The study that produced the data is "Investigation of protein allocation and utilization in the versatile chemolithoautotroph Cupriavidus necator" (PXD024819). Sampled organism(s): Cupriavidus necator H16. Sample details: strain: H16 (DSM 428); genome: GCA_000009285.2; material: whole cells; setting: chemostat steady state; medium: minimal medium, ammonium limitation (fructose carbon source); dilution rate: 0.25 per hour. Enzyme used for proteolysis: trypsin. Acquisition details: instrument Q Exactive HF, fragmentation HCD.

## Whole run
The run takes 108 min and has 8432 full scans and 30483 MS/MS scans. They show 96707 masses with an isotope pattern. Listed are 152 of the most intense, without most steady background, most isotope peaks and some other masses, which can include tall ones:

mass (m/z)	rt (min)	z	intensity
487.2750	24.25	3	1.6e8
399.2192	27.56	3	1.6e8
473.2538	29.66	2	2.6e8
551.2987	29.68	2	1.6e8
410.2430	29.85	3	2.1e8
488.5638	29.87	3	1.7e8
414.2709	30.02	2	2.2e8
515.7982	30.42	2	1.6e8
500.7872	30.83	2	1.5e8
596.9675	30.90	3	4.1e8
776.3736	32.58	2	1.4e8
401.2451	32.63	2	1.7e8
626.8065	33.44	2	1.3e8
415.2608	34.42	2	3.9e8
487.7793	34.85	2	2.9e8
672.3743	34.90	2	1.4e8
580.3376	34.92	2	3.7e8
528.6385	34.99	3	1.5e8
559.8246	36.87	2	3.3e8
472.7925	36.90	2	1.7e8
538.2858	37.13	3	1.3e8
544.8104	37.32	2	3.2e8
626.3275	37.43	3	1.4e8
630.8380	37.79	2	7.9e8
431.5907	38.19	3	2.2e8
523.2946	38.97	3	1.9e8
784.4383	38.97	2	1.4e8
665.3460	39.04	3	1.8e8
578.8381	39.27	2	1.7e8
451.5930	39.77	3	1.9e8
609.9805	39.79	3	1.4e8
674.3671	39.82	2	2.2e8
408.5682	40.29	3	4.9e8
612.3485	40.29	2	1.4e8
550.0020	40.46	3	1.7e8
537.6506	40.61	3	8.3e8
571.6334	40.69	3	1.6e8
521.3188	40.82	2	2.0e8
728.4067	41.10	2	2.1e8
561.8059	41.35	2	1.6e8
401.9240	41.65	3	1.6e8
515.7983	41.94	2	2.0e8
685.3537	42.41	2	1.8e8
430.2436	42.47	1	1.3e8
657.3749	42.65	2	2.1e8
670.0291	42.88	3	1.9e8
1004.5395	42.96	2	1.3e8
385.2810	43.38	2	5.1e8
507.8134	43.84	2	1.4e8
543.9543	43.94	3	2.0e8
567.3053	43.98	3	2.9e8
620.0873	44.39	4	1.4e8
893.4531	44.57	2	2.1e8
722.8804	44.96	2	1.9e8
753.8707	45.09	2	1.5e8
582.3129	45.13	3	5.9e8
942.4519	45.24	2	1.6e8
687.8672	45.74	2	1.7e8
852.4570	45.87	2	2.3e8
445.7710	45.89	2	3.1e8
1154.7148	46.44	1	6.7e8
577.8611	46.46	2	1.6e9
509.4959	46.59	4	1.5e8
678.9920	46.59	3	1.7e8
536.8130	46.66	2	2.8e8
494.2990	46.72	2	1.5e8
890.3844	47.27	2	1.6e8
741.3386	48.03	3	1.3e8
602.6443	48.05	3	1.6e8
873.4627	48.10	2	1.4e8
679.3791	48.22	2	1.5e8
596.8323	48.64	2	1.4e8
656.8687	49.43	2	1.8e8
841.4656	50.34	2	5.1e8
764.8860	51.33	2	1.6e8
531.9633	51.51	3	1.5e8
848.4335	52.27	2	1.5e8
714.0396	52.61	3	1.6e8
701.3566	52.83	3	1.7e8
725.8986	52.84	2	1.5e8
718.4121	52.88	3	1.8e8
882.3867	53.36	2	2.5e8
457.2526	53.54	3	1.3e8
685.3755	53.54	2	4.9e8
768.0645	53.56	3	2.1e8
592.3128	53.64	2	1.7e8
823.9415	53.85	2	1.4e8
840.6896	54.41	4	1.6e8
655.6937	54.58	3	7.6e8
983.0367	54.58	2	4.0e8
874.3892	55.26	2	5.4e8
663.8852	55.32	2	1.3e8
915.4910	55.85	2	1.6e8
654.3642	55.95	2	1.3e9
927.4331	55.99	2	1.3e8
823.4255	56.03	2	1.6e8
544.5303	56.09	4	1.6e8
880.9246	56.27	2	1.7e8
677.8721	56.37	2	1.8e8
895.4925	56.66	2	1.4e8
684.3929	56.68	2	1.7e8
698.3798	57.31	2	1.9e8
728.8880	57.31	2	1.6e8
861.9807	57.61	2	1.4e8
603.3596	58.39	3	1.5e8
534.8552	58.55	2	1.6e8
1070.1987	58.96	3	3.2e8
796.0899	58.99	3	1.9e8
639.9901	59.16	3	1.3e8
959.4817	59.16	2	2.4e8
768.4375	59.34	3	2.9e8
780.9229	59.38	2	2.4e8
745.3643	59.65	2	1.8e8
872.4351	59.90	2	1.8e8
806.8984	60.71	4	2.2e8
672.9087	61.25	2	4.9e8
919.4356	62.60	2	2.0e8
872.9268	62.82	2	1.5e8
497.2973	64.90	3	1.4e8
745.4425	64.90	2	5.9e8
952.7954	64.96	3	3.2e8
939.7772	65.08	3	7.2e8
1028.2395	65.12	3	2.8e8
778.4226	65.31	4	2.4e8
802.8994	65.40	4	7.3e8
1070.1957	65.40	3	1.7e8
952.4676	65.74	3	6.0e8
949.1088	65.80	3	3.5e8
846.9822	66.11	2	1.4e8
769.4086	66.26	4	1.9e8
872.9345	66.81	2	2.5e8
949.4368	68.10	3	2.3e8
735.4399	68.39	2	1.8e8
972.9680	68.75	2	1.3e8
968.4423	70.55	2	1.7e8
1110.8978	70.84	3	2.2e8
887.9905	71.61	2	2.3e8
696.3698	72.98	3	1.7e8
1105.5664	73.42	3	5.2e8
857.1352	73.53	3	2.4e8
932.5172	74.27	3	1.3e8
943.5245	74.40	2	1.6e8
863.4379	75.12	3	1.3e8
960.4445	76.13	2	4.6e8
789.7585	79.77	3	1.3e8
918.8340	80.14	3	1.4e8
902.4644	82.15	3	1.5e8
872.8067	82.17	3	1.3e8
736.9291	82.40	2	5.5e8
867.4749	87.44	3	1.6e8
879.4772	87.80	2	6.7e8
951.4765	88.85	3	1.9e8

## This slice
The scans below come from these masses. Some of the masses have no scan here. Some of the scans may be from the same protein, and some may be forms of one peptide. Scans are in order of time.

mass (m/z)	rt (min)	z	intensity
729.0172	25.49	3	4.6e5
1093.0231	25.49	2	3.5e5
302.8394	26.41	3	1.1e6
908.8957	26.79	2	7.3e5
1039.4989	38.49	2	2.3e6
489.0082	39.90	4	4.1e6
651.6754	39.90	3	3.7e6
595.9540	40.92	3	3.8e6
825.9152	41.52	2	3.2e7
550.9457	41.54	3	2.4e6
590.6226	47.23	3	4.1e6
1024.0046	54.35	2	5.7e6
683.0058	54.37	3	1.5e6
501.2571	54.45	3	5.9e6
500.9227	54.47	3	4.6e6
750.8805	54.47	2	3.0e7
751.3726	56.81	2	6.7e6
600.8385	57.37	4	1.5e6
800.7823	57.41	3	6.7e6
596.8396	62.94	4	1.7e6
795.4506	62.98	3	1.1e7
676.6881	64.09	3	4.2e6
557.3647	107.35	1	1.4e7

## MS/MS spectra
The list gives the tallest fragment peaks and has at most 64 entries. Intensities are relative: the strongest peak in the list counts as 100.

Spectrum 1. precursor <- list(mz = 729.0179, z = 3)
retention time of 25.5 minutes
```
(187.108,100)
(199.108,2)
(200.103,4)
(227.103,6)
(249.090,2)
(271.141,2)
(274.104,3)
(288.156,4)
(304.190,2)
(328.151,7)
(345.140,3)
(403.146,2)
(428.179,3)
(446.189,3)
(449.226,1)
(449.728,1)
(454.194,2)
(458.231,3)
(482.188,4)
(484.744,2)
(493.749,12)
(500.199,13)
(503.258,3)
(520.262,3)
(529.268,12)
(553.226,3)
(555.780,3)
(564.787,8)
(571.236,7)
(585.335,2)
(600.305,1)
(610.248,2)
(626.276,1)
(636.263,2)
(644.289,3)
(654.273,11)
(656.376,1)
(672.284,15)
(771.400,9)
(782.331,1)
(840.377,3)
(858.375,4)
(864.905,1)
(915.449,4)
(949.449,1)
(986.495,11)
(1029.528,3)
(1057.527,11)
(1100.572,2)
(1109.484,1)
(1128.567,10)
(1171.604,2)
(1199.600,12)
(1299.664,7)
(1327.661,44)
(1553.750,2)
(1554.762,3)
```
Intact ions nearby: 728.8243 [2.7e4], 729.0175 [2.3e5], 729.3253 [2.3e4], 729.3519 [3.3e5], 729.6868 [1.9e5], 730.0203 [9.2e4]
Fragment matches: y2 187.11, y3 288.16, b5 585.34, b6 656.38, b7 771.40, b9 915.45, b9++ 458.23, b10 986.50, b10++ 493.75, b11 1057.53, b11++ 529.27, b12 1128.57, b12++ 564.79, b13 1199.60, b13++ 600.31, b14 1327.66, b16 1553.75, b20++ 949.45, y9-H2O 840.38, b9-H2O++ 449.23, b10-H2O++ 484.74, b11-H2O++ 520.26, b12-H2O++ 555.78, a11 1029.53, a12 1100.57, a13 1171.60, a14 1299.66, internal TP 199.11, internal AQ 200.10, internal PE 227.10, internal AAQ 271.14, internal ADS 274.10, internal PET 328.15, internal TGDA 345.14, internal SEAD 403.15, internal PETGD 500.20, internal PETGDA 571.24, b9-H2O++ 13C 449.73, b16 13C 1554.76
Proposed peptide: LVRSEADSGAAAAQPETGDATPA 0.99
From: Type VI secretion system contractile sheath small subunit (tssB, Q0JYF8)

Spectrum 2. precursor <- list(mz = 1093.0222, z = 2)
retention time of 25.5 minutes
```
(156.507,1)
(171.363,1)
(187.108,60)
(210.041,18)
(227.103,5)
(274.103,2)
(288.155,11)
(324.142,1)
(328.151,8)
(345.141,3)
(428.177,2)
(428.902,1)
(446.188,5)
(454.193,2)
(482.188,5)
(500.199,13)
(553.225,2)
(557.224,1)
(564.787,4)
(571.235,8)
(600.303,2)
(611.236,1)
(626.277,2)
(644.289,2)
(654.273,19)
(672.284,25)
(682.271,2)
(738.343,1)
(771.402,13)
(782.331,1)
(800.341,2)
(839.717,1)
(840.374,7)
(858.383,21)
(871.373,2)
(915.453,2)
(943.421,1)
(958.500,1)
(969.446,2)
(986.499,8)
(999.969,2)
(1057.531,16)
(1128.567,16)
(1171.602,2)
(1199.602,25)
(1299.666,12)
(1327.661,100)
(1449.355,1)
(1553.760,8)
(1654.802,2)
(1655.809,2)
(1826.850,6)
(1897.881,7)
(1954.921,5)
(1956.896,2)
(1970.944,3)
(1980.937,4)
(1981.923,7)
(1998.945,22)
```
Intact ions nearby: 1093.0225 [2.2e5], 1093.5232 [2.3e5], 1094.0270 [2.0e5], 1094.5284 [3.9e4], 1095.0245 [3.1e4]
Same neutral mass as scan 1, in a different charge state and at about the same time. The peaks in common include scan 1's b12, b12++, b13, b13++, b14, b16, y2 and y3.
Fragment matches: y2 187.11, y3 288.16, y9 858.38, b7 771.40, b9 915.45, b10 986.50, b11 1057.53, b12 1128.57, b12++ 564.79, b13 1199.60, b13++ 600.30, b14 1327.66, b16 1553.76, b17 1654.80, b19 1826.85, b20 1897.88, b21 1998.95, b21++ 999.97, y9-H2O 840.37, b21-H2O 1980.94, b21-NH3 1981.92, a10 958.50, a13 1171.60, a14 1299.67, a21 1970.94, internal PE 227.10, internal ADS 274.10, internal PET 328.15, internal TGDA 345.14, internal PETGD 500.20, internal PETGDA 571.24, b17 13C 1655.81
Proposed peptide: LVRSEADSGAAAAQPETGDATPA 0.99
From: Type VI secretion system contractile sheath small subunit (tssB, Q0JYF8)

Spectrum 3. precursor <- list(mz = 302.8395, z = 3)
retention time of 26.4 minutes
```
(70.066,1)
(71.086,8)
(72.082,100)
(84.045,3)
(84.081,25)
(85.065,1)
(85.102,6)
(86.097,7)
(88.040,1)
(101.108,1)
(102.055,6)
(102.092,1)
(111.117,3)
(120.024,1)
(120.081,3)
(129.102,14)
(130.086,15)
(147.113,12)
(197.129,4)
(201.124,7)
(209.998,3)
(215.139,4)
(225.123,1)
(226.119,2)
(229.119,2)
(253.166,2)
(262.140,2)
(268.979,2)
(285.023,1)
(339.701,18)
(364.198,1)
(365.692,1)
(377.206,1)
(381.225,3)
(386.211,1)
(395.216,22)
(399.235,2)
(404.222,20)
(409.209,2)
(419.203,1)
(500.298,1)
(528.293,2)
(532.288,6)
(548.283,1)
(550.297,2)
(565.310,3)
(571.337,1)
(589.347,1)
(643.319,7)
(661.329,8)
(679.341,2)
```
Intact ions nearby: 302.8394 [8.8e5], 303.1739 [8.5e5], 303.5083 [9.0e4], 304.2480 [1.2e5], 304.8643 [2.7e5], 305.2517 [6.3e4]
Fragment matches: y1 147.11, y2 262.14, y3 409.21, y4 565.31, y5++ 339.70, y6++ 404.22, b2 229.12, y1-H2O 129.10, y1-NH3 130.09, y4-NH3 548.28, y6-H2O++ 395.22, a2 201.12, internal ELR-H2O 381.23, internal ELR 399.24, internal RFD 419.20, internal LRFD 532.29, imm. V 72.08, imm. E-H2O 84.05, imm. K-NH3 84.08, imm. L/I 86.10, imm. D 88.04, imm. K 101.11, imm. E 102.06, imm. F 120.08
Proposed peptide: VELRFDK 0.99
From: Type VI secretion system contractile sheath small subunit (tssB, Q0JYF8)

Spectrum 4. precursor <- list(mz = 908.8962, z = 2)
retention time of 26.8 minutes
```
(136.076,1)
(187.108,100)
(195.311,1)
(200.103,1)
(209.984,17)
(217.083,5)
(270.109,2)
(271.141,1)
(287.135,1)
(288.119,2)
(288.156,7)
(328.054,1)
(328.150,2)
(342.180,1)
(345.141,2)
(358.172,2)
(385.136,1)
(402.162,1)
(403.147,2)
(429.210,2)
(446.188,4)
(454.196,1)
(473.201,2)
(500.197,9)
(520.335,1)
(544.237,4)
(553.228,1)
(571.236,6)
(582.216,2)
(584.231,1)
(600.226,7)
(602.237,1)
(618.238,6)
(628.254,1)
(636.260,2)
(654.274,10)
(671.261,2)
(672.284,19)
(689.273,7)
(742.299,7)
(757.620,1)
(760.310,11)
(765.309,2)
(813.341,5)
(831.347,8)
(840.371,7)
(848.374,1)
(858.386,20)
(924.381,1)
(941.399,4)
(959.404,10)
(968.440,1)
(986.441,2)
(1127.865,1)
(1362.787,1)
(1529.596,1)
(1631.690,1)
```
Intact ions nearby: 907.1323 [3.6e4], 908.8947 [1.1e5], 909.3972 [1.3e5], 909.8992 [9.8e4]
Relative to scan 2, the neutral mass is about 368.25 Da lighter. Shared peaks include that scan's y2, y3 and y9. Moved by the same mass: that scan's b7 to 403.15 (b4 here), b10 to 618.24 (b7 here), b11 to 689.27 (b8 here), b12 to 760.31 (b9 here), b13 to 831.35 (b10 here).
Fragment matches: y2 187.11, y3 288.16, y9 858.39, y10 986.44, b2 217.08, b3 288.12, b4 403.15, b7 618.24, b8 689.27, b9 760.31, b10 831.35, b11 959.40, y9-H2O 840.37, y10-H2O 968.44, b3-H2O 270.11, b4-H2O 385.14, b7-H2O 600.23, b8-H2O 671.26, b9-H2O 742.30, b10-H2O 813.34, b11-H2O 941.40, internal AQ 200.10, internal AAQ 271.14, internal SGAA 287.14, internal PET 328.15, internal AAAQ 342.18, internal TGDA 345.14, internal PETGD 500.20, internal PETGDA 571.24
Proposed peptide: SEADSGAAAAQPETGDATPA 0.98
From: Type VI secretion system contractile sheath small subunit (tssB, Q0JYF8)

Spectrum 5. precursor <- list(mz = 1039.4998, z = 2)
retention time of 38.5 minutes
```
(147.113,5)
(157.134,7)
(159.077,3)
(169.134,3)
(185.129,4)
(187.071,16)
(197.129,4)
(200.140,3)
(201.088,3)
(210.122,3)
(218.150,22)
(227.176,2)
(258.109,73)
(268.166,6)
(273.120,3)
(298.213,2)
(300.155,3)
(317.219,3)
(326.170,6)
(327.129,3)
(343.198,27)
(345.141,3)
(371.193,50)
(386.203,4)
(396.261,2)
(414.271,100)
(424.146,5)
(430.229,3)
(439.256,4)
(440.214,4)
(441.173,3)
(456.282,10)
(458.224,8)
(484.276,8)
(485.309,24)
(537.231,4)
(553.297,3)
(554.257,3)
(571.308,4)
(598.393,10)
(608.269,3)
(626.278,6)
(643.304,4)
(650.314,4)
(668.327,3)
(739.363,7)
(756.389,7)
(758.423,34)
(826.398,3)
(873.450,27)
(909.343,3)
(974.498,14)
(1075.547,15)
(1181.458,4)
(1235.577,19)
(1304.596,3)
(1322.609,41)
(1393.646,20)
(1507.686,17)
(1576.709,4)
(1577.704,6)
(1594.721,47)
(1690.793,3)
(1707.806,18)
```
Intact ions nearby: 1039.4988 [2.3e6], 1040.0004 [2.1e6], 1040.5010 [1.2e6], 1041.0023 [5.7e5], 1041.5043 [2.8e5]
Fragment matches: -
Proposed peptide: no reliable match
Part of the spectrum fits: GEAIISNASC[Carbamidomethyl]TTNC[Carbamidomethyl]LAPVAK/2 at m/z 1039.01, with y1 147.11, b2 187.07, y2 218.15, b3 258.11, y3 317.22, b4 371.19, y4 414.27, b5 484.28, y5 485.31, b6 571.31, y6 598.39, b8 756.39, y7 758.42

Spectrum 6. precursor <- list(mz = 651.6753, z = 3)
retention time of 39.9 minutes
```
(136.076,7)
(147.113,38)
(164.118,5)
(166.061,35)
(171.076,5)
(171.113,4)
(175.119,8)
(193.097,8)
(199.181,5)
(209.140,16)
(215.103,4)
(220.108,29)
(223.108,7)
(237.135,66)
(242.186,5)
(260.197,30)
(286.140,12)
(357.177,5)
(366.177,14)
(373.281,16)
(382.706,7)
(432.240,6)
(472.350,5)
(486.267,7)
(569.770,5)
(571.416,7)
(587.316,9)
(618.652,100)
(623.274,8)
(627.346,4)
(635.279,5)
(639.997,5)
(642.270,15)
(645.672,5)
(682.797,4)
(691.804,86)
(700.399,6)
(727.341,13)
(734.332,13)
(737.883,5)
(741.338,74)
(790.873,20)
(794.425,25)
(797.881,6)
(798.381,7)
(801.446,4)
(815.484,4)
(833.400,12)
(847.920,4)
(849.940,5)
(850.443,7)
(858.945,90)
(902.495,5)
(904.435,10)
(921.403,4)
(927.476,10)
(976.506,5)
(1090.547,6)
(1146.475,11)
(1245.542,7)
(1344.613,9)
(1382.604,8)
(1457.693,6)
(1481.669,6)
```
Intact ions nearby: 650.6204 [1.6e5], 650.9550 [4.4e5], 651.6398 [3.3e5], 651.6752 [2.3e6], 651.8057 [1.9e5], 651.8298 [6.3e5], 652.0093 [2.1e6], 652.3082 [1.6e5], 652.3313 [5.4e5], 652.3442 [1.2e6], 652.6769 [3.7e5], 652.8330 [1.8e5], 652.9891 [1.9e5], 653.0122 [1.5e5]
Fragment matches: y1 147.11, y2 260.20, y3 373.28, y4 472.35, y5 571.42, y7 815.48, y9 1090.55, y12++ 737.88, y13++ 794.43, y14++ 858.95, y15++ 927.48, y15+++ 618.65, b2 237.14, b3 366.18, b7++ 432.24, b9++ 569.77, b11 1382.60, b11++ 691.80, b12 1481.67, b12++ 741.34, b13++ 790.87, y2-H2O 242.19, y14-H2O++ 849.94, b11-H2O++ 682.80, a2 209.14, precursor-H2O+++ 645.67, internal DV 215.10, y14-H2O++ 13C 850.44
Proposed peptide: VHEIRLDC[Carbamidomethyl]DEDVVLLK 0.75; or VHELRLDC[Carbamidomethyl]DEDVVLLK 0.25
I/L variants: identical fragment masses.
From: Phosphoribosyl-AMP cyclohydrolase (hisI, Q0K694)

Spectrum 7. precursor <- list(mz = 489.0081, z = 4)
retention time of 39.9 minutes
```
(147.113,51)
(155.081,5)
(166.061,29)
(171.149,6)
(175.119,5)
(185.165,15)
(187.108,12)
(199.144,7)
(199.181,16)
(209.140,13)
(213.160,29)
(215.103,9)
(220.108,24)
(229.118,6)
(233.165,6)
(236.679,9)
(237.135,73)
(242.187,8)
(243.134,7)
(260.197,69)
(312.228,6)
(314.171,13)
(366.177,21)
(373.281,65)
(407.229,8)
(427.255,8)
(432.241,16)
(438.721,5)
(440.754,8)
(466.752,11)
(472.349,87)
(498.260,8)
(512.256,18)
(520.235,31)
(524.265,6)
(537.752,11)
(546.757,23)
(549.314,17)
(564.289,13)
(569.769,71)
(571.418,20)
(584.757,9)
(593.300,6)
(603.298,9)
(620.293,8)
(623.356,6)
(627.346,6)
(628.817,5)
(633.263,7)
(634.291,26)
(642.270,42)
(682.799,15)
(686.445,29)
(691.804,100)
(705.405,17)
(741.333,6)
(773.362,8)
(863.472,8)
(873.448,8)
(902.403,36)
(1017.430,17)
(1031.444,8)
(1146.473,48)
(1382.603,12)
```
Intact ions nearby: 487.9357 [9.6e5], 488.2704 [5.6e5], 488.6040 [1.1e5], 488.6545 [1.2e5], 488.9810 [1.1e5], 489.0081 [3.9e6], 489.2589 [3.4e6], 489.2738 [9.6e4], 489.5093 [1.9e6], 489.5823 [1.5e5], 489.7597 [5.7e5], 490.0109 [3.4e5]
Fragment matches: y1 147.11, y2 260.20, y3 373.28, y4 472.35, y4++ 236.68, y5 571.42, y6 686.45, b2 237.14, b3 366.18, b7 863.47, b7++ 432.24, b8++ 512.26, b9++ 569.77, b10++ 634.29, b11 1382.60, b11++ 691.80, b12++ 741.33, y2-H2O 242.19, b11-H2O++ 682.80, a2 209.14, internal VV-CO 171.15, internal VL-CO 185.17, internal DV-CO 187.11, internal VV 199.14, internal VL 213.16, internal DV 215.10, internal LD 229.12, internal EI 243.13, internal VVL 312.23, internal DVV 314.17, internal DVVL 427.26
Proposed peptide: VHEIRLDC[Carbamidomethyl]DEDVVLLK 0.75; or VHELRLDC[Carbamidomethyl]DEDVVLLK 0.25
I/L variants: identical fragment masses.
From: Phosphoribosyl-AMP cyclohydrolase (hisI, Q0K694)

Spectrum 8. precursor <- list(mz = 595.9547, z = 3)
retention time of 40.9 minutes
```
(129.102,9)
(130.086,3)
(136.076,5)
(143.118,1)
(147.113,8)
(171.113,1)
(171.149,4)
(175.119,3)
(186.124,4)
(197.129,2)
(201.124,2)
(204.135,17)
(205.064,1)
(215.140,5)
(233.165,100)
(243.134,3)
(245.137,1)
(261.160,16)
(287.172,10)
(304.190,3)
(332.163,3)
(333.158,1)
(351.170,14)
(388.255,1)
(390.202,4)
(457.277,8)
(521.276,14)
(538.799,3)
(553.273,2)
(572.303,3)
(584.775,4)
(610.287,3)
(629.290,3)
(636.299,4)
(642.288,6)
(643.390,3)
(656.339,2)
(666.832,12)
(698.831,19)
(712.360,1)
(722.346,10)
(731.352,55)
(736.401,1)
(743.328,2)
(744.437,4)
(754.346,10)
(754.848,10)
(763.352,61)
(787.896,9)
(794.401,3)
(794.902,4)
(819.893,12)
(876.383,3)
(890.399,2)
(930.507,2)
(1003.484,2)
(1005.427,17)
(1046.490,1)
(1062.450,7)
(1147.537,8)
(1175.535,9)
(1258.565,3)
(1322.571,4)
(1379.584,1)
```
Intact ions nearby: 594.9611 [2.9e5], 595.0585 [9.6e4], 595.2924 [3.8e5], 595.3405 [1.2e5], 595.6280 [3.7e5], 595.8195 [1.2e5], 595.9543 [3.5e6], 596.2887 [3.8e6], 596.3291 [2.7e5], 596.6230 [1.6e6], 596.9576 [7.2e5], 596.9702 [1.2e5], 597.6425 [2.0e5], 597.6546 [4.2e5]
Fragment matches: y1 147.11, y2 204.14, y3 351.17, y5 521.28, y6 636.30, y10++ 584.78, y11++ 642.29, y12++ 698.83, y13++ 763.35, y14++ 819.89, b2 261.16, b3 390.20, b8 1003.48, y1-H2O 129.10, y1-NH3 130.09, y2-H2O 186.12, y3-CH4SO 287.17, y3-H2O 333.16, y5-CH4SO 457.28, y6-CH4SO 572.30, y11-CH4SO++ 610.29, y12-CH4SO++ 666.83, y13-CH4SO++ 731.35, y13-H2O++ 754.35, y14-CH4SO++ 787.90, a2 233.17, internal GI-CO 143.12, internal GI 171.11, internal M[Oxidation]G 205.06, internal IE-CO 215.14, internal IE 243.13, y13-H2O++ 13C 754.85
Proposed peptide: FIEIDRDNFDGIM[Oxidation]GK 0.99
From: Type VI secretion system contractile sheath small subunit (tssB, Q0JYF8)

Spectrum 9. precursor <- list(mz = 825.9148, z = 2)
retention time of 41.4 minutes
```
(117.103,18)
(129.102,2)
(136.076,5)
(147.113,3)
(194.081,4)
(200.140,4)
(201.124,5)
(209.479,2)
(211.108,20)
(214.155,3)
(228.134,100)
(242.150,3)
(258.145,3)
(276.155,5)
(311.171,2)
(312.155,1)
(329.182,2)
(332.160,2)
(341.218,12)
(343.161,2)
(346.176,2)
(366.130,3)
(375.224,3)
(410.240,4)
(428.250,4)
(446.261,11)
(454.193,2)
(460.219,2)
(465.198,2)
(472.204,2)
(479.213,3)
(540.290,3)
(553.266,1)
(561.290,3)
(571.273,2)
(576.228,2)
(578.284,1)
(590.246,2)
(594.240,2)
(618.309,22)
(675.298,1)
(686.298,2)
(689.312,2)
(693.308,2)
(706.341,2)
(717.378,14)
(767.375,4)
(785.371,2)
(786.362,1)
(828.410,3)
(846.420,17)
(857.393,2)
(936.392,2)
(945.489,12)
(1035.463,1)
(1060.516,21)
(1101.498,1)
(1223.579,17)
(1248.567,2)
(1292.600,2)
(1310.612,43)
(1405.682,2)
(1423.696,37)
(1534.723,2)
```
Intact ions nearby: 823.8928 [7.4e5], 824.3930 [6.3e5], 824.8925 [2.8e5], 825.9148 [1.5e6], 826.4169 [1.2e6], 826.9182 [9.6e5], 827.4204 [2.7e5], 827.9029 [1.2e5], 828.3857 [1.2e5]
Fragment matches: y1 147.11, y2 276.16, y3 375.22, y4 446.26, y5 561.29, y6 618.31, y7 717.38, y8 846.42, y9 945.49, y10 1060.52, y11 1223.58, y12 1310.61, y13 1423.70, b2 228.13, b3 341.22, b4 428.25, b6 706.34, y1-H2O 129.10, y2-H2O 258.15, y8-H2O 828.41, y12-H2O 1292.60, y13-H2O 1405.68, y14-NH3 1534.72, y14-H2O++ 767.38, b2-NH3 211.11, b4-H2O 410.24, b6-NH3 689.31, a2 200.14, internal IS 201.12, internal QI-CO 214.16, internal QI 242.15, internal QIS-H2O 311.17, internal QIS 329.18, internal VGDA 343.16, internal SYD 366.13, internal SYDV 465.20, internal ISYD 479.21, imm. Y 136.08
Proposed peptide: VQISYDVEVGDAVEK 0.99
From: Type VI secretion system contractile sheath small subunit (tssB, Q0JYF8)

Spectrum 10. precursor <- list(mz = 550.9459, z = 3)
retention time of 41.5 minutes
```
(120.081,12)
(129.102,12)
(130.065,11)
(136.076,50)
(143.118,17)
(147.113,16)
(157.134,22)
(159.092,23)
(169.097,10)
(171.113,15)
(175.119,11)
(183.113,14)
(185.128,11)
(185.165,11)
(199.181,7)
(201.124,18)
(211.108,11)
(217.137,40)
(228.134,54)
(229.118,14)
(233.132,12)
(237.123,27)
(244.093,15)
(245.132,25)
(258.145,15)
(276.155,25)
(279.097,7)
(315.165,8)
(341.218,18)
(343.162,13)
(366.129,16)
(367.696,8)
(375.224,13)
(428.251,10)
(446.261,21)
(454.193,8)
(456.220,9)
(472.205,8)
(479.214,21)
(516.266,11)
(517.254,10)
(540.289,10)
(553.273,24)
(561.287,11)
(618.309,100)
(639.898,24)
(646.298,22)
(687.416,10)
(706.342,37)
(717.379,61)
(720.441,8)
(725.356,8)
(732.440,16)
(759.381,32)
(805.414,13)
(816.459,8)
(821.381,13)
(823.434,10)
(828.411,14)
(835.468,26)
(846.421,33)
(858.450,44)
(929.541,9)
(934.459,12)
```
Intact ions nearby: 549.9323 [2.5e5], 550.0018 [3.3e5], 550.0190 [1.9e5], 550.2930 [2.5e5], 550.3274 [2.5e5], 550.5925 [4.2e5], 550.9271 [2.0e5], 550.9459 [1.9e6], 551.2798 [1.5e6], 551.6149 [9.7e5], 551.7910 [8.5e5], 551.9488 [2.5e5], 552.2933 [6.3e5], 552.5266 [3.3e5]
The same neutral mass as scan 9, in a different charge state and at about the same time. Shared peaks include that scan's y1, y2, y3, y4, y5, y6, y7 and y8.
Fragment matches: y1 147.11, y2 276.16, y3 375.22, y4 446.26, y5 561.29, y6 618.31, y7 717.38, y8 846.42, b2 228.13, b3 341.22, b4 428.25, b6 706.34, b7 805.41, b8 934.46, y1-H2O 129.10, y2-H2O 258.15, y8-H2O 828.41, b2-NH3 211.11, internal AV-CO 143.12, internal AV 171.11, internal IS-H2O 183.11, internal IS 201.12, internal VE 229.12, internal GDA 244.09, internal YD 279.10, internal VGDA 343.16, internal SYD 366.13, internal ISYD 479.21, imm. Y 136.08
Proposed peptide: VQISYDVEVGDAVEK 0.99
From: Type VI secretion system contractile sheath small subunit (tssB, Q0JYF8)

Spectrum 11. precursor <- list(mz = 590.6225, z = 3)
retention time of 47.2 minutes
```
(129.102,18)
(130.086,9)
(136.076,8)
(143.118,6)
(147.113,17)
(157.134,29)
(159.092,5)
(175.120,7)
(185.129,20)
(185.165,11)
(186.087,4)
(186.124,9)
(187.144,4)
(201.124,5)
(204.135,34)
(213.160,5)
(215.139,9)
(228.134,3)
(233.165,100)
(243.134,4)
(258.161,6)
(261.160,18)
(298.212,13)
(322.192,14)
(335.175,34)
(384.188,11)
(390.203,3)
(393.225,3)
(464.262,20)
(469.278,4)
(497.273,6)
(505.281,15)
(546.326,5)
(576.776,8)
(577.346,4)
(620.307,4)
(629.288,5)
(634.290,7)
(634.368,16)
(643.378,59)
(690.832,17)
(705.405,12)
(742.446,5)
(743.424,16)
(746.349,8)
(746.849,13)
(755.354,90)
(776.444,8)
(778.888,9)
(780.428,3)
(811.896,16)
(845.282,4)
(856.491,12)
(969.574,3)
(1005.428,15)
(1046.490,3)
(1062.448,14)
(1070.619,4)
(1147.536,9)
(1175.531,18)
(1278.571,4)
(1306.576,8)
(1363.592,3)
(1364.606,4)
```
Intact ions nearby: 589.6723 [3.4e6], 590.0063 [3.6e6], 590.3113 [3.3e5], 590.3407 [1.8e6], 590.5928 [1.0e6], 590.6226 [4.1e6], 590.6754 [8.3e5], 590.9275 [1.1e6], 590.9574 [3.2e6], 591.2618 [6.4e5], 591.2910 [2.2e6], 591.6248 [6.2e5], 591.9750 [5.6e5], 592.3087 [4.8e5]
Compared with scan 8, this peptide measures about 16.00 Da lighter. Recurring here: scan 8's b2, b3, y1 and y2. Moved by the same mass, divided by the ion's charge: that scan's y3 to 335.18, y5 to 505.28, y6 to 620.31, y10++ to 576.78, y11++ to 634.29.
Fragment matches: y1 147.11, y2 204.14, y3 335.18, y5 505.28, y6 620.31, y7++ 384.19, y10++ 576.78, y11++ 634.29, y12++ 690.83, y13++ 755.35, y14++ 811.90, b2 261.16, b3 390.20, y1-H2O 129.10, y1-NH3 130.09, y2-H2O 186.12, y13-H2O++ 746.35, a2 233.17, internal IE-CO 215.14, internal IE 243.13, y13-H2O++ 13C 746.85
Proposed peptide: FIEIDRDNFDGIMGK 0.99
From: Type VI secretion system contractile sheath small subunit (tssB, Q0JYF8)

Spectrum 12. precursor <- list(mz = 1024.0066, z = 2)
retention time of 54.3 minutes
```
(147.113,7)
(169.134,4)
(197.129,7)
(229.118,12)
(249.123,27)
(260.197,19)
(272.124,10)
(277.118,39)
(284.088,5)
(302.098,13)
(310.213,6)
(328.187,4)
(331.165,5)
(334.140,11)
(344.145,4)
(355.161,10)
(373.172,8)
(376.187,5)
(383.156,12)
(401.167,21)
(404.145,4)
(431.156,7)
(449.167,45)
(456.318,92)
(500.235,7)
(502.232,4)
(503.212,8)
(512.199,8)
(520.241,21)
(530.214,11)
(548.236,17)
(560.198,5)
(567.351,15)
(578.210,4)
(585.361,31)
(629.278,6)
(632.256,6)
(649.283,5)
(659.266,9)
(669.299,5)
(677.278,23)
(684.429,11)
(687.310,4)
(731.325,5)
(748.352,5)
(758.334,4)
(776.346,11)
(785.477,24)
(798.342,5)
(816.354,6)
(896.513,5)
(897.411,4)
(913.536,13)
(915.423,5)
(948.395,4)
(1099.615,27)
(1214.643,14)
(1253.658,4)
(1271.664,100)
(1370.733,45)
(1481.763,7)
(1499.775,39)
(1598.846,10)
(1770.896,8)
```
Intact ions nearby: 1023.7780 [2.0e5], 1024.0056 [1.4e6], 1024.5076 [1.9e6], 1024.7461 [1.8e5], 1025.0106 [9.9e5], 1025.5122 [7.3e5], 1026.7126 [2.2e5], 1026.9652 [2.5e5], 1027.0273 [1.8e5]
Fragment matches: y1 147.11, y2 260.20, y4 456.32, y5 585.36, y6 684.43, y7 785.48, y8 913.54, y9 1099.62, y10 1214.64, y11 1271.66, y12 1370.73, y13 1499.78, y14 1598.85, y16 1770.90, b2 277.12, b3 334.14, b4 449.17, b5 548.24, b6 677.28, b7 776.35, b9 948.40, y5-H2O 567.35, y8-NH3 896.51, y11-H2O 1253.66, y13-H2O 1481.76, b4-H2O 431.16, b6-H2O 659.27, b7-H2O 758.33, a2 249.12, a5 520.24, a6 649.28, a7 748.35, internal PV-CO 169.13, internal PV 197.13, internal VE 229.12, internal GDV 272.12, internal EGD-H2O 284.09, internal EGD 302.10, internal PVL 310.21, internal VEV 328.19, internal DVE 344.15, internal EGDV 401.17
Proposed peptide: FEGDVEVGDWQTVEPVLK 0.99
From: Phosphoribosyl-AMP cyclohydrolase (hisI, Q0K694)

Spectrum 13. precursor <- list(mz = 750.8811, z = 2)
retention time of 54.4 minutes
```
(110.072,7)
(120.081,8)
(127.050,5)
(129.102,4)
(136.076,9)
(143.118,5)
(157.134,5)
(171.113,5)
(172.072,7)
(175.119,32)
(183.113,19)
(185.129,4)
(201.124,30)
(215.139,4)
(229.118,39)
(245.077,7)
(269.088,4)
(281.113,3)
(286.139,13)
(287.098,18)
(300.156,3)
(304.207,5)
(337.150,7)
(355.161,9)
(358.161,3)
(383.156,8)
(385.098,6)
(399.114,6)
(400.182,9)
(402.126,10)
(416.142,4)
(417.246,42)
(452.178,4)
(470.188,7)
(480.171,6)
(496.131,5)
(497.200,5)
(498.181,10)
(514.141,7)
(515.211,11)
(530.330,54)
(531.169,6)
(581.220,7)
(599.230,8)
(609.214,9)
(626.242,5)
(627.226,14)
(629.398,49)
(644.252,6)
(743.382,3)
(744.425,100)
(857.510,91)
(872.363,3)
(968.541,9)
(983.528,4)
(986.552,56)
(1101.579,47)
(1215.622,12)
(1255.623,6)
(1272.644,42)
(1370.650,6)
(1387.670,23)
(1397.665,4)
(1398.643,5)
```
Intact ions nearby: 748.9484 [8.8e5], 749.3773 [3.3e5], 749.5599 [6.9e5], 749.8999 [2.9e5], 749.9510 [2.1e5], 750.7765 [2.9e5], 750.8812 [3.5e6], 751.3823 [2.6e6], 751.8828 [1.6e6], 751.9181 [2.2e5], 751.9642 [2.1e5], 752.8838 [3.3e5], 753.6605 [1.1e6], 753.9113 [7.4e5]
Fragment matches: y1 175.12, y3 417.25, y4 530.33, y5 629.40, y6 744.43, y7 857.51, y8 986.55, y9 1101.58, y10 1215.62, y11 1272.64, y12 1387.67, b2 229.12, b3 286.14, b4 400.18, b5 515.21, b6 644.25, b8 872.36, y8-H2O 968.54, y11-NH3 1255.62, y12-NH3 1370.65, b4-NH3 383.16, b5-H2O 497.20, b5-NH3 498.18, b6-H2O 626.24, b6-NH3 627.23, a2 201.12, internal GN 172.07, internal DE 245.08, internal DGN 287.10, internal DEL 358.16, internal DGND 402.13, internal GNDE 416.14
Proposed peptide: LDGNDELDVLLER 0.99
From: Type VI secretion system contractile sheath small subunit (tssB, Q0JYF8)

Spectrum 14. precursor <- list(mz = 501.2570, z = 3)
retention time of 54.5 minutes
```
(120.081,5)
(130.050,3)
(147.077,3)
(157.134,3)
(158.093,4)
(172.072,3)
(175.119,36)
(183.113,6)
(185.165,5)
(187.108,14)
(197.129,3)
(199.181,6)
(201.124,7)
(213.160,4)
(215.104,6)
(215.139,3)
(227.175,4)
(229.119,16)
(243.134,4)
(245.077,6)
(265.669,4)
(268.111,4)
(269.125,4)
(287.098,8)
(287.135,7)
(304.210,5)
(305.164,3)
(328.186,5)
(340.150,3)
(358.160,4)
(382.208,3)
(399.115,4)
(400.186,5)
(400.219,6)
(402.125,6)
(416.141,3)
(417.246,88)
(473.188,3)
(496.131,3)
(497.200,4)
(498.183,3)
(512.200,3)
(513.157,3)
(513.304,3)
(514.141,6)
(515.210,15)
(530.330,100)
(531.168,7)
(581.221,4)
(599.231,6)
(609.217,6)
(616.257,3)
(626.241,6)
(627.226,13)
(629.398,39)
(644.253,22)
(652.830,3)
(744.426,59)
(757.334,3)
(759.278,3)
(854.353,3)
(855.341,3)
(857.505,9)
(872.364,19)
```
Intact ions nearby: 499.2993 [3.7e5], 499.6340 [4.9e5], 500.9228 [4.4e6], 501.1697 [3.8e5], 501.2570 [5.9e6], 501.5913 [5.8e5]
Fragment matches: y1 175.12, y3 417.25, y4 530.33, y4++ 265.67, y5 629.40, y6 744.43, y7 857.51, b2 229.12, b4 400.19, b5 515.21, b6 644.25, b7 757.33, b8 872.36, y1-NH3 158.09, y2-NH3 287.14, y3-NH3 400.22, y4-NH3 513.30, b5-H2O 497.20, b5-NH3 498.18, b6-H2O 626.24, b6-NH3 627.23, b8-H2O 854.35, b8-NH3 855.34, a2 201.12, a6 616.26, internal GN 172.07, internal VL-CO 185.17, internal DV-CO 187.11, internal LL-CO 199.18, internal VL 213.16, internal DV 215.10, internal EL-CO 215.14, internal LL 227.18, internal EL 243.13, internal DE 245.08, internal DGN 287.10, internal LDV 328.19, internal DEL-H2O 340.15, internal DEL 358.16, internal DGND 402.13, internal GNDE 416.14, internal DELD 473.19
Proposed peptide: LDGNDELDVLLER selected as M+1 0.99
From: Type VI secretion system contractile sheath small subunit (tssB, Q0JYF8)

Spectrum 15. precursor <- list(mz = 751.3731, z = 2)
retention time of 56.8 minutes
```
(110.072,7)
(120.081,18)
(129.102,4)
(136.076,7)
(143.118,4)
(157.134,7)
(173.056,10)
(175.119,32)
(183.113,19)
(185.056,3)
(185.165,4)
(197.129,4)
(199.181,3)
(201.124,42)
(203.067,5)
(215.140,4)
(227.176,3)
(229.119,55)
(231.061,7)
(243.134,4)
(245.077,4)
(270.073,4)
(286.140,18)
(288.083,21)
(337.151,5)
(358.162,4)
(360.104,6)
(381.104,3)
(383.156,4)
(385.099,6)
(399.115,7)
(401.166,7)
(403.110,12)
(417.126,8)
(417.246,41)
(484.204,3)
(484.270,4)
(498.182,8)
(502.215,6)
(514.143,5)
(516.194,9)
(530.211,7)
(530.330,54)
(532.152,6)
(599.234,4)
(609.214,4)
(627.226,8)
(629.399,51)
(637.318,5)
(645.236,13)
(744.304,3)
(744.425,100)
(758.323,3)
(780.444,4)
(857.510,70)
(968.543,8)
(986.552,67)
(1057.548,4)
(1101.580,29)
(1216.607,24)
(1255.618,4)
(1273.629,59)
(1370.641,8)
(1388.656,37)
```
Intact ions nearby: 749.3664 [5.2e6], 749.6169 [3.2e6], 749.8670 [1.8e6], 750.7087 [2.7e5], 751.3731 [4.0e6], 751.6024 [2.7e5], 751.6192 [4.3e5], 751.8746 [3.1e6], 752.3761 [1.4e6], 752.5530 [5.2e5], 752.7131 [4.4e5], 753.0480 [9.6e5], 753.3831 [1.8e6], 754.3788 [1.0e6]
Against scan 13, this peptide measures about 0.98 Da heavier. Shared peaks include scan 13's y1, y3, y4, y5, y6, y7, y8 and y9. Moved by the same mass: that scan's b4 to 401.17, b5 to 516.19, b6 to 645.24, y10 to 1216.61, y11 to 1273.63.
Fragment matches: y1 175.12, y3 417.25, y4 530.33, y5 629.40, y6 744.43, y7 857.51, y8 986.55, y9 1101.58, y10 1216.61, y11 1273.63, y11++ 637.32, y12 1388.66, b2 229.12, b3 286.14, b4 401.17, b5 516.19, b6 645.24, b7 758.32, y8-H2O 968.54, y11-H2O 1255.62, y12-H2O 1370.64, b4-H2O 383.16, b5-H2O 498.18, b6-H2O 627.23, a2 201.12, internal DG 173.06, internal LL-CO 199.18, internal N[Deamidated]D-CO 203.07, internal EL-CO 215.14, internal LL 227.18, internal N[Deamidated]D 231.06, internal EL 243.13, internal DE 245.08, internal DGN[Deamidated] 288.08, internal DEL 358.16, internal N[Deamidated]DE 360.10, internal DGN[Deamidated]D 403.11, internal GN[Deamidated]DE 417.13
Proposed peptide: LDGN[Deamidated]DELDVLLER 0.99
From: Type VI secretion system contractile sheath small subunit (tssB, Q0JYF8)

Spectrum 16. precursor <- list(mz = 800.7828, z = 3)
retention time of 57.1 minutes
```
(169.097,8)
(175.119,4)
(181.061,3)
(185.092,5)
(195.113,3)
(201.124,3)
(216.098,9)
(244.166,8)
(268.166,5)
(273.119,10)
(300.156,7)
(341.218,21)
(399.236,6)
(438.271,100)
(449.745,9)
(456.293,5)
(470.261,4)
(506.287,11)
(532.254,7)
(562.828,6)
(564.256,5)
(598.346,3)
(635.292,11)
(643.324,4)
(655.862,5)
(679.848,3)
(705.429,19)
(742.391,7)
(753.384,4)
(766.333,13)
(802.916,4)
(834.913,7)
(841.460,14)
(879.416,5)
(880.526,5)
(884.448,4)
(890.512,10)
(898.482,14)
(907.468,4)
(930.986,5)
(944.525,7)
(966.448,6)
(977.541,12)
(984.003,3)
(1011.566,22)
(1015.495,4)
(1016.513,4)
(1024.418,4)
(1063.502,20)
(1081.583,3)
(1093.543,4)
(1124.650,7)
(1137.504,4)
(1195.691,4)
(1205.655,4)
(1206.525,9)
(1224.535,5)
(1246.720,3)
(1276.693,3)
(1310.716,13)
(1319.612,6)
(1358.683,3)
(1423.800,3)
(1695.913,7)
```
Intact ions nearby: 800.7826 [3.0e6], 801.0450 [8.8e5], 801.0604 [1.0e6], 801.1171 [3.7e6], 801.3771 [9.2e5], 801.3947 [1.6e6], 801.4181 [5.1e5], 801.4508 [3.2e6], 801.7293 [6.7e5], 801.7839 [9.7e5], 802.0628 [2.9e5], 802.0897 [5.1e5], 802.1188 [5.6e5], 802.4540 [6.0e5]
Fragment matches: y2 244.17, y3 341.22, y4 438.27, y7 705.43, y9 890.51, y10 977.54, y12 1205.66, y13 1276.69, b3 399.24, b5 643.32, b6 742.39, b7 841.46, b8 898.48, b8++ 449.75, b9 1011.57, b9++ 506.29, b10 1124.65, b10++ 562.83, b11 1195.69, b11++ 598.35, b12 1310.72, b12++ 655.86, b13 1423.80, b16 1695.91, y19-NH3++ 944.53, b12-CH4SO 1246.72, internal PA 169.10, internal PP 195.11, internal LS 201.12, internal PAV 268.17, internal SGQ 273.12, internal LAD 300.16
Proposed peptide: RELPM[Oxidation]VVGLLADLSGQPAVPPPK 0.99
From: Type VI secretion system contractile sheath small subunit (tssB, Q0JYF8)
Likely interfering peptide: MDFSFTSHAISIPSIMATC[Carbamidomethyl]QR/3 at m/z 800.71, with y1 175.12, y4 564.26, y5 635.29, y6 766.33, y7 879.42, y8 966.45, b9 1024.42, y9 1063.50, b10 1137.50, b11 1224.54

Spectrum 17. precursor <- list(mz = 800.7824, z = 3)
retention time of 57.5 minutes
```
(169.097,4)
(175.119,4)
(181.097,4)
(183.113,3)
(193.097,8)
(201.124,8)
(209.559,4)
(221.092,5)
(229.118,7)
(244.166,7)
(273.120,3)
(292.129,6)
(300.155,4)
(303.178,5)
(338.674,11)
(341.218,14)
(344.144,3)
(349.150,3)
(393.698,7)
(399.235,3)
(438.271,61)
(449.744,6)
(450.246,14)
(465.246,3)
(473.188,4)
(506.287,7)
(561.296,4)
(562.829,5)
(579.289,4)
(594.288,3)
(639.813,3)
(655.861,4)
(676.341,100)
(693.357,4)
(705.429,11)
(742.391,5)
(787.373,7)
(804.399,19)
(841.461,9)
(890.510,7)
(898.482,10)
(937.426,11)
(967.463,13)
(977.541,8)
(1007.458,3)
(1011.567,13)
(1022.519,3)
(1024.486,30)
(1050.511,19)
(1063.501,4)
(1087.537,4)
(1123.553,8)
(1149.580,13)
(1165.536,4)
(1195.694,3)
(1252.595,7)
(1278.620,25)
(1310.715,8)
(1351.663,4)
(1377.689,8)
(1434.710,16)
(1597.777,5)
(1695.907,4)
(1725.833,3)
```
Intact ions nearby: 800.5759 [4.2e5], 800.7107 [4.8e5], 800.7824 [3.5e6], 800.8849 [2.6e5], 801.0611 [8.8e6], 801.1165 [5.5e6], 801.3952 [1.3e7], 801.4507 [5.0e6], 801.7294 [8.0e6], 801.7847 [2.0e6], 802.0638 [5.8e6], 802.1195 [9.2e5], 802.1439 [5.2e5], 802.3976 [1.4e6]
The same precursor as scan 16 and at about the same time. Recurring here: that scan's b12++, b16, y2, y3, y4, y7, y9 and y10.
Fragment matches: y2 244.17, y3 341.22, y4 438.27, y7 705.43, y9 890.51, y10 977.54, b3 399.24, b6 742.39, b7 841.46, b8 898.48, b8++ 449.74, b9 1011.57, b9++ 506.29, b10++ 562.83, b11 1195.69, b12 1310.72, b12++ 655.86, b16 1695.91, internal SGQ 273.12, internal LAD 300.16
Proposed peptide: RELPM[Oxidation]VVGLLADLSGQPAVPPPK 0.99
From: Type VI secretion system contractile sheath small subunit (tssB, Q0JYF8)
Likely interfering peptide: LDDELVDHLVEVGYQPEFGAR/3 at m/z 801.06, with y1 175.12, b2 229.12, y3 303.18, b3 344.14, y4 450.25, b4 473.19, y5 579.29, y6 676.34, y7 804.40, b8 937.43, y8 967.46, y9 1024.49, b9 1050.51, y10 1123.55, b10 1149.58, y11 1252.60, b11 1278.62, y12 1351.66, b12 1377.69, b13 1434.71, b14 1597.78, b15 1725.83

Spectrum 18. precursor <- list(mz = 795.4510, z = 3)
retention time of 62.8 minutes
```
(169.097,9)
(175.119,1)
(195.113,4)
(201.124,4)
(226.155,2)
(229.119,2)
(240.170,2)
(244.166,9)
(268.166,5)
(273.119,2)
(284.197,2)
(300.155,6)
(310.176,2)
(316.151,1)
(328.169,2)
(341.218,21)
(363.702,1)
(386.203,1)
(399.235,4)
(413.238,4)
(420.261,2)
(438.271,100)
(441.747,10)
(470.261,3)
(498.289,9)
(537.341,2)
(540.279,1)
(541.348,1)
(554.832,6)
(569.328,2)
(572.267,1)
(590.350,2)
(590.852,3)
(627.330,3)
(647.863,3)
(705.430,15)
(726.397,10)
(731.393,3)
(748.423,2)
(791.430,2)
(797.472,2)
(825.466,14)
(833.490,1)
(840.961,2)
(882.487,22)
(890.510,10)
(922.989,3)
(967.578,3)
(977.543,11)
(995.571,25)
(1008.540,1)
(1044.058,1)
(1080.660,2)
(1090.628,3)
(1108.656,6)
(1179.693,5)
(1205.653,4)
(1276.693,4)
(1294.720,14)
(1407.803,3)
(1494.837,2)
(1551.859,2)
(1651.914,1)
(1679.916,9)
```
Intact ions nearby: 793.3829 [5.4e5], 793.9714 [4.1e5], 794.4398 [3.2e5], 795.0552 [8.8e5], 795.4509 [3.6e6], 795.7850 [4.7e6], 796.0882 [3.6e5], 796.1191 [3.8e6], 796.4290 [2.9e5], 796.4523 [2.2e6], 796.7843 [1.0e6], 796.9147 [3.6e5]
Against scan 17, this peptide measures about 15.99 Da lighter. Recurring here: that scan's b3, y2, y3, y4, y7, y9 and y10. Shifted by that mass, divided by the ion's charge: that scan's b6 to 726.40, b7 to 825.47, b8 to 882.49, b8++ to 441.75, b9 to 995.57.
Fragment matches: y2 244.17, y3 341.22, y4 438.27, y5 537.34, y7 705.43, y8 833.49, y9 890.51, y10 977.54, y11 1090.63, y12 1205.65, y13 1276.69, b3 399.24, b5 627.33, b6 726.40, b6++ 363.70, b7 825.47, b7++ 413.24, b8 882.49, b8++ 441.75, b9 995.57, b9++ 498.29, b10 1108.66, b10++ 554.83, b11 1179.69, b11++ 590.35, b12 1294.72, b12++ 647.86, b13 1407.80, b14 1494.84, b15 1551.86, b16 1679.92, y2-H2O 226.16, y4-H2O 420.26, a7 797.47, a9 967.58, a10 1080.66, a16 1651.91, internal PA 169.10, internal PP 195.11, internal LS 201.12, internal DL 229.12, internal PAV 268.17, internal SGQ 273.12, internal GLL 284.20, internal LAD 300.16, internal DLS 316.15, internal PMV 328.17, internal LSGQ 386.20, b11++ 13C 590.85
Proposed peptide: RELPMVVGLLADLSGQPAVPPPK 0.99
From: Type VI secretion system contractile sheath small subunit (tssB, Q0JYF8)

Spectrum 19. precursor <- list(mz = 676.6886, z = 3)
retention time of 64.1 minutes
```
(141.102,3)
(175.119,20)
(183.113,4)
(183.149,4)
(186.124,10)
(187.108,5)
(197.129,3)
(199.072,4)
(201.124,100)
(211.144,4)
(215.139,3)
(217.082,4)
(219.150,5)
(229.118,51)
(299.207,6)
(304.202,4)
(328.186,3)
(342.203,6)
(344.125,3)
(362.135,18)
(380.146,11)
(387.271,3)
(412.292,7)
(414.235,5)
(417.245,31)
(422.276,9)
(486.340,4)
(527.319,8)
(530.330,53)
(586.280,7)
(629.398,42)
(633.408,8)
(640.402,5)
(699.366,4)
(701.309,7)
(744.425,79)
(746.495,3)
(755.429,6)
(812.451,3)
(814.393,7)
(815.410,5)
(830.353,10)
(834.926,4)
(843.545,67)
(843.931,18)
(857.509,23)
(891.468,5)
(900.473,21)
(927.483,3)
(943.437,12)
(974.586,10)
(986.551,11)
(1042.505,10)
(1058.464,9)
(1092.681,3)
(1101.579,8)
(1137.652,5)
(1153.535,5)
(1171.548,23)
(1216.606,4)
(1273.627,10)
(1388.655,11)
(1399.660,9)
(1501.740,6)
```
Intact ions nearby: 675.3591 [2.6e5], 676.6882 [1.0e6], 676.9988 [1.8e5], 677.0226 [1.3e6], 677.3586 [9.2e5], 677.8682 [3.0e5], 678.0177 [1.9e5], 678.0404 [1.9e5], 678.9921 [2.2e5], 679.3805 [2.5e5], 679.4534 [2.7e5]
Compared with scan 15, the neutral mass is about 526.31 Da heavier. Recurring here: scan 15's y5, y6, y7, y8, y9, y10, y11 and y12. Shifted by that mass: scan 15's b2 to 755.43 (b7 here), b3 to 812.45 (b8 here), b4 to 927.48 (b9 here), b5 to 1042.51 (b10 here), b6 to 1171.55 (b11 here).
Fragment matches: y1 175.12, y3 417.25, y4 530.33, y5 629.40, y6 744.43, y7 857.51, y8 986.55, y9 1101.58, y10 1216.61, y11 1273.63, y12 1388.66, y13 1501.74, y15++ 843.93, y16++ 900.47, b2 229.12, b3 342.20, b5 527.32, b6 640.40, b7 755.43, b8 812.45, b9 927.48, b10 1042.51, b11 1171.55, b11++ 586.28, b13 1399.66, y15-H2O++ 834.93, y16-H2O++ 891.47, b11-H2O 1153.54, a2 201.12, internal GK 186.12, internal LGK 299.21, internal LDV 328.19, internal LLGK 412.29, internal GKLD 414.24
Proposed peptide: DLLGKLDGN[Deamidated]DELDVLLER 0.99
From: Type VI secretion system contractile sheath small subunit (tssB, Q0JYF8)

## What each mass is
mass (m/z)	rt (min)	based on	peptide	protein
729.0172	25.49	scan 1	LVRSEADSGAAAAQPETGDATPA	tssB
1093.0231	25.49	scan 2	LVRSEADSGAAAAQPETGDATPA	tssB
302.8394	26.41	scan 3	VELRFDK	tssB
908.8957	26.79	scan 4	SEADSGAAAAQPETGDATPA	tssB
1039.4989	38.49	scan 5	no label	-
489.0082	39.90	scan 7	VHEIRLDC[Carbamidomethyl]DEDVVLLK (I or L uncertain)	hisI
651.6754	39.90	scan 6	VHEIRLDC[Carbamidomethyl]DEDVVLLK (I or L uncertain)	hisI
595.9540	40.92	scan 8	FIEIDRDNFDGIM[Oxidation]GK	tssB
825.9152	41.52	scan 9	VQISYDVEVGDAVEK	tssB
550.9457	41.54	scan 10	VQISYDVEVGDAVEK	tssB
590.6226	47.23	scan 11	FIEIDRDNFDGIMGK	tssB
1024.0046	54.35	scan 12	FEGDVEVGDWQTVEPVLK	hisI
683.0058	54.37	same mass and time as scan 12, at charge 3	FEGDVEVGDWQTVEPVLK	hisI
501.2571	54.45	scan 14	LDGNDELDVLLER selected as M+1	tssB
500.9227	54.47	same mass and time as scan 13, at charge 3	LDGNDELDVLLER	tssB
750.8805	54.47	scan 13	LDGNDELDVLLER	tssB
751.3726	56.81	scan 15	LDGN[Deamidated]DELDVLLER	tssB
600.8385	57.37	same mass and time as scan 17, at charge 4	RELPM[Oxidation]VVGLLADLSGQPAVPPPK	tssB
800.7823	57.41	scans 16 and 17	RELPM[Oxidation]VVGLLADLSGQPAVPPPK	tssB
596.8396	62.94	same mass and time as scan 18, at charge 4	RELPMVVGLLADLSGQPAVPPPK	tssB
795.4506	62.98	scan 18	RELPMVVGLLADLSGQPAVPPPK	tssB
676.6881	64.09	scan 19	DLLGKLDGN[Deamidated]DELDVLLER	tssB
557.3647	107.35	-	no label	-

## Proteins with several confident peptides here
- Scans 1, 2, 3, 4, 8, 9, 10, 11, 13, 14, 15, 16, 17, 18 and 19: 8 peptides of Type VI secretion system contractile sheath small subunit (tssB, Q0JYF8). These scans cover residues 17-54, 60-74, 95-101, 129-146 and 156-178 of its 178 residues.
- Scans 6, 7 and 12: 2 peptides of Phosphoribosyl-AMP cyclohydrolase (hisI, Q0K694). These scans cover residues 72-87 and 108-125 of its 134 residues.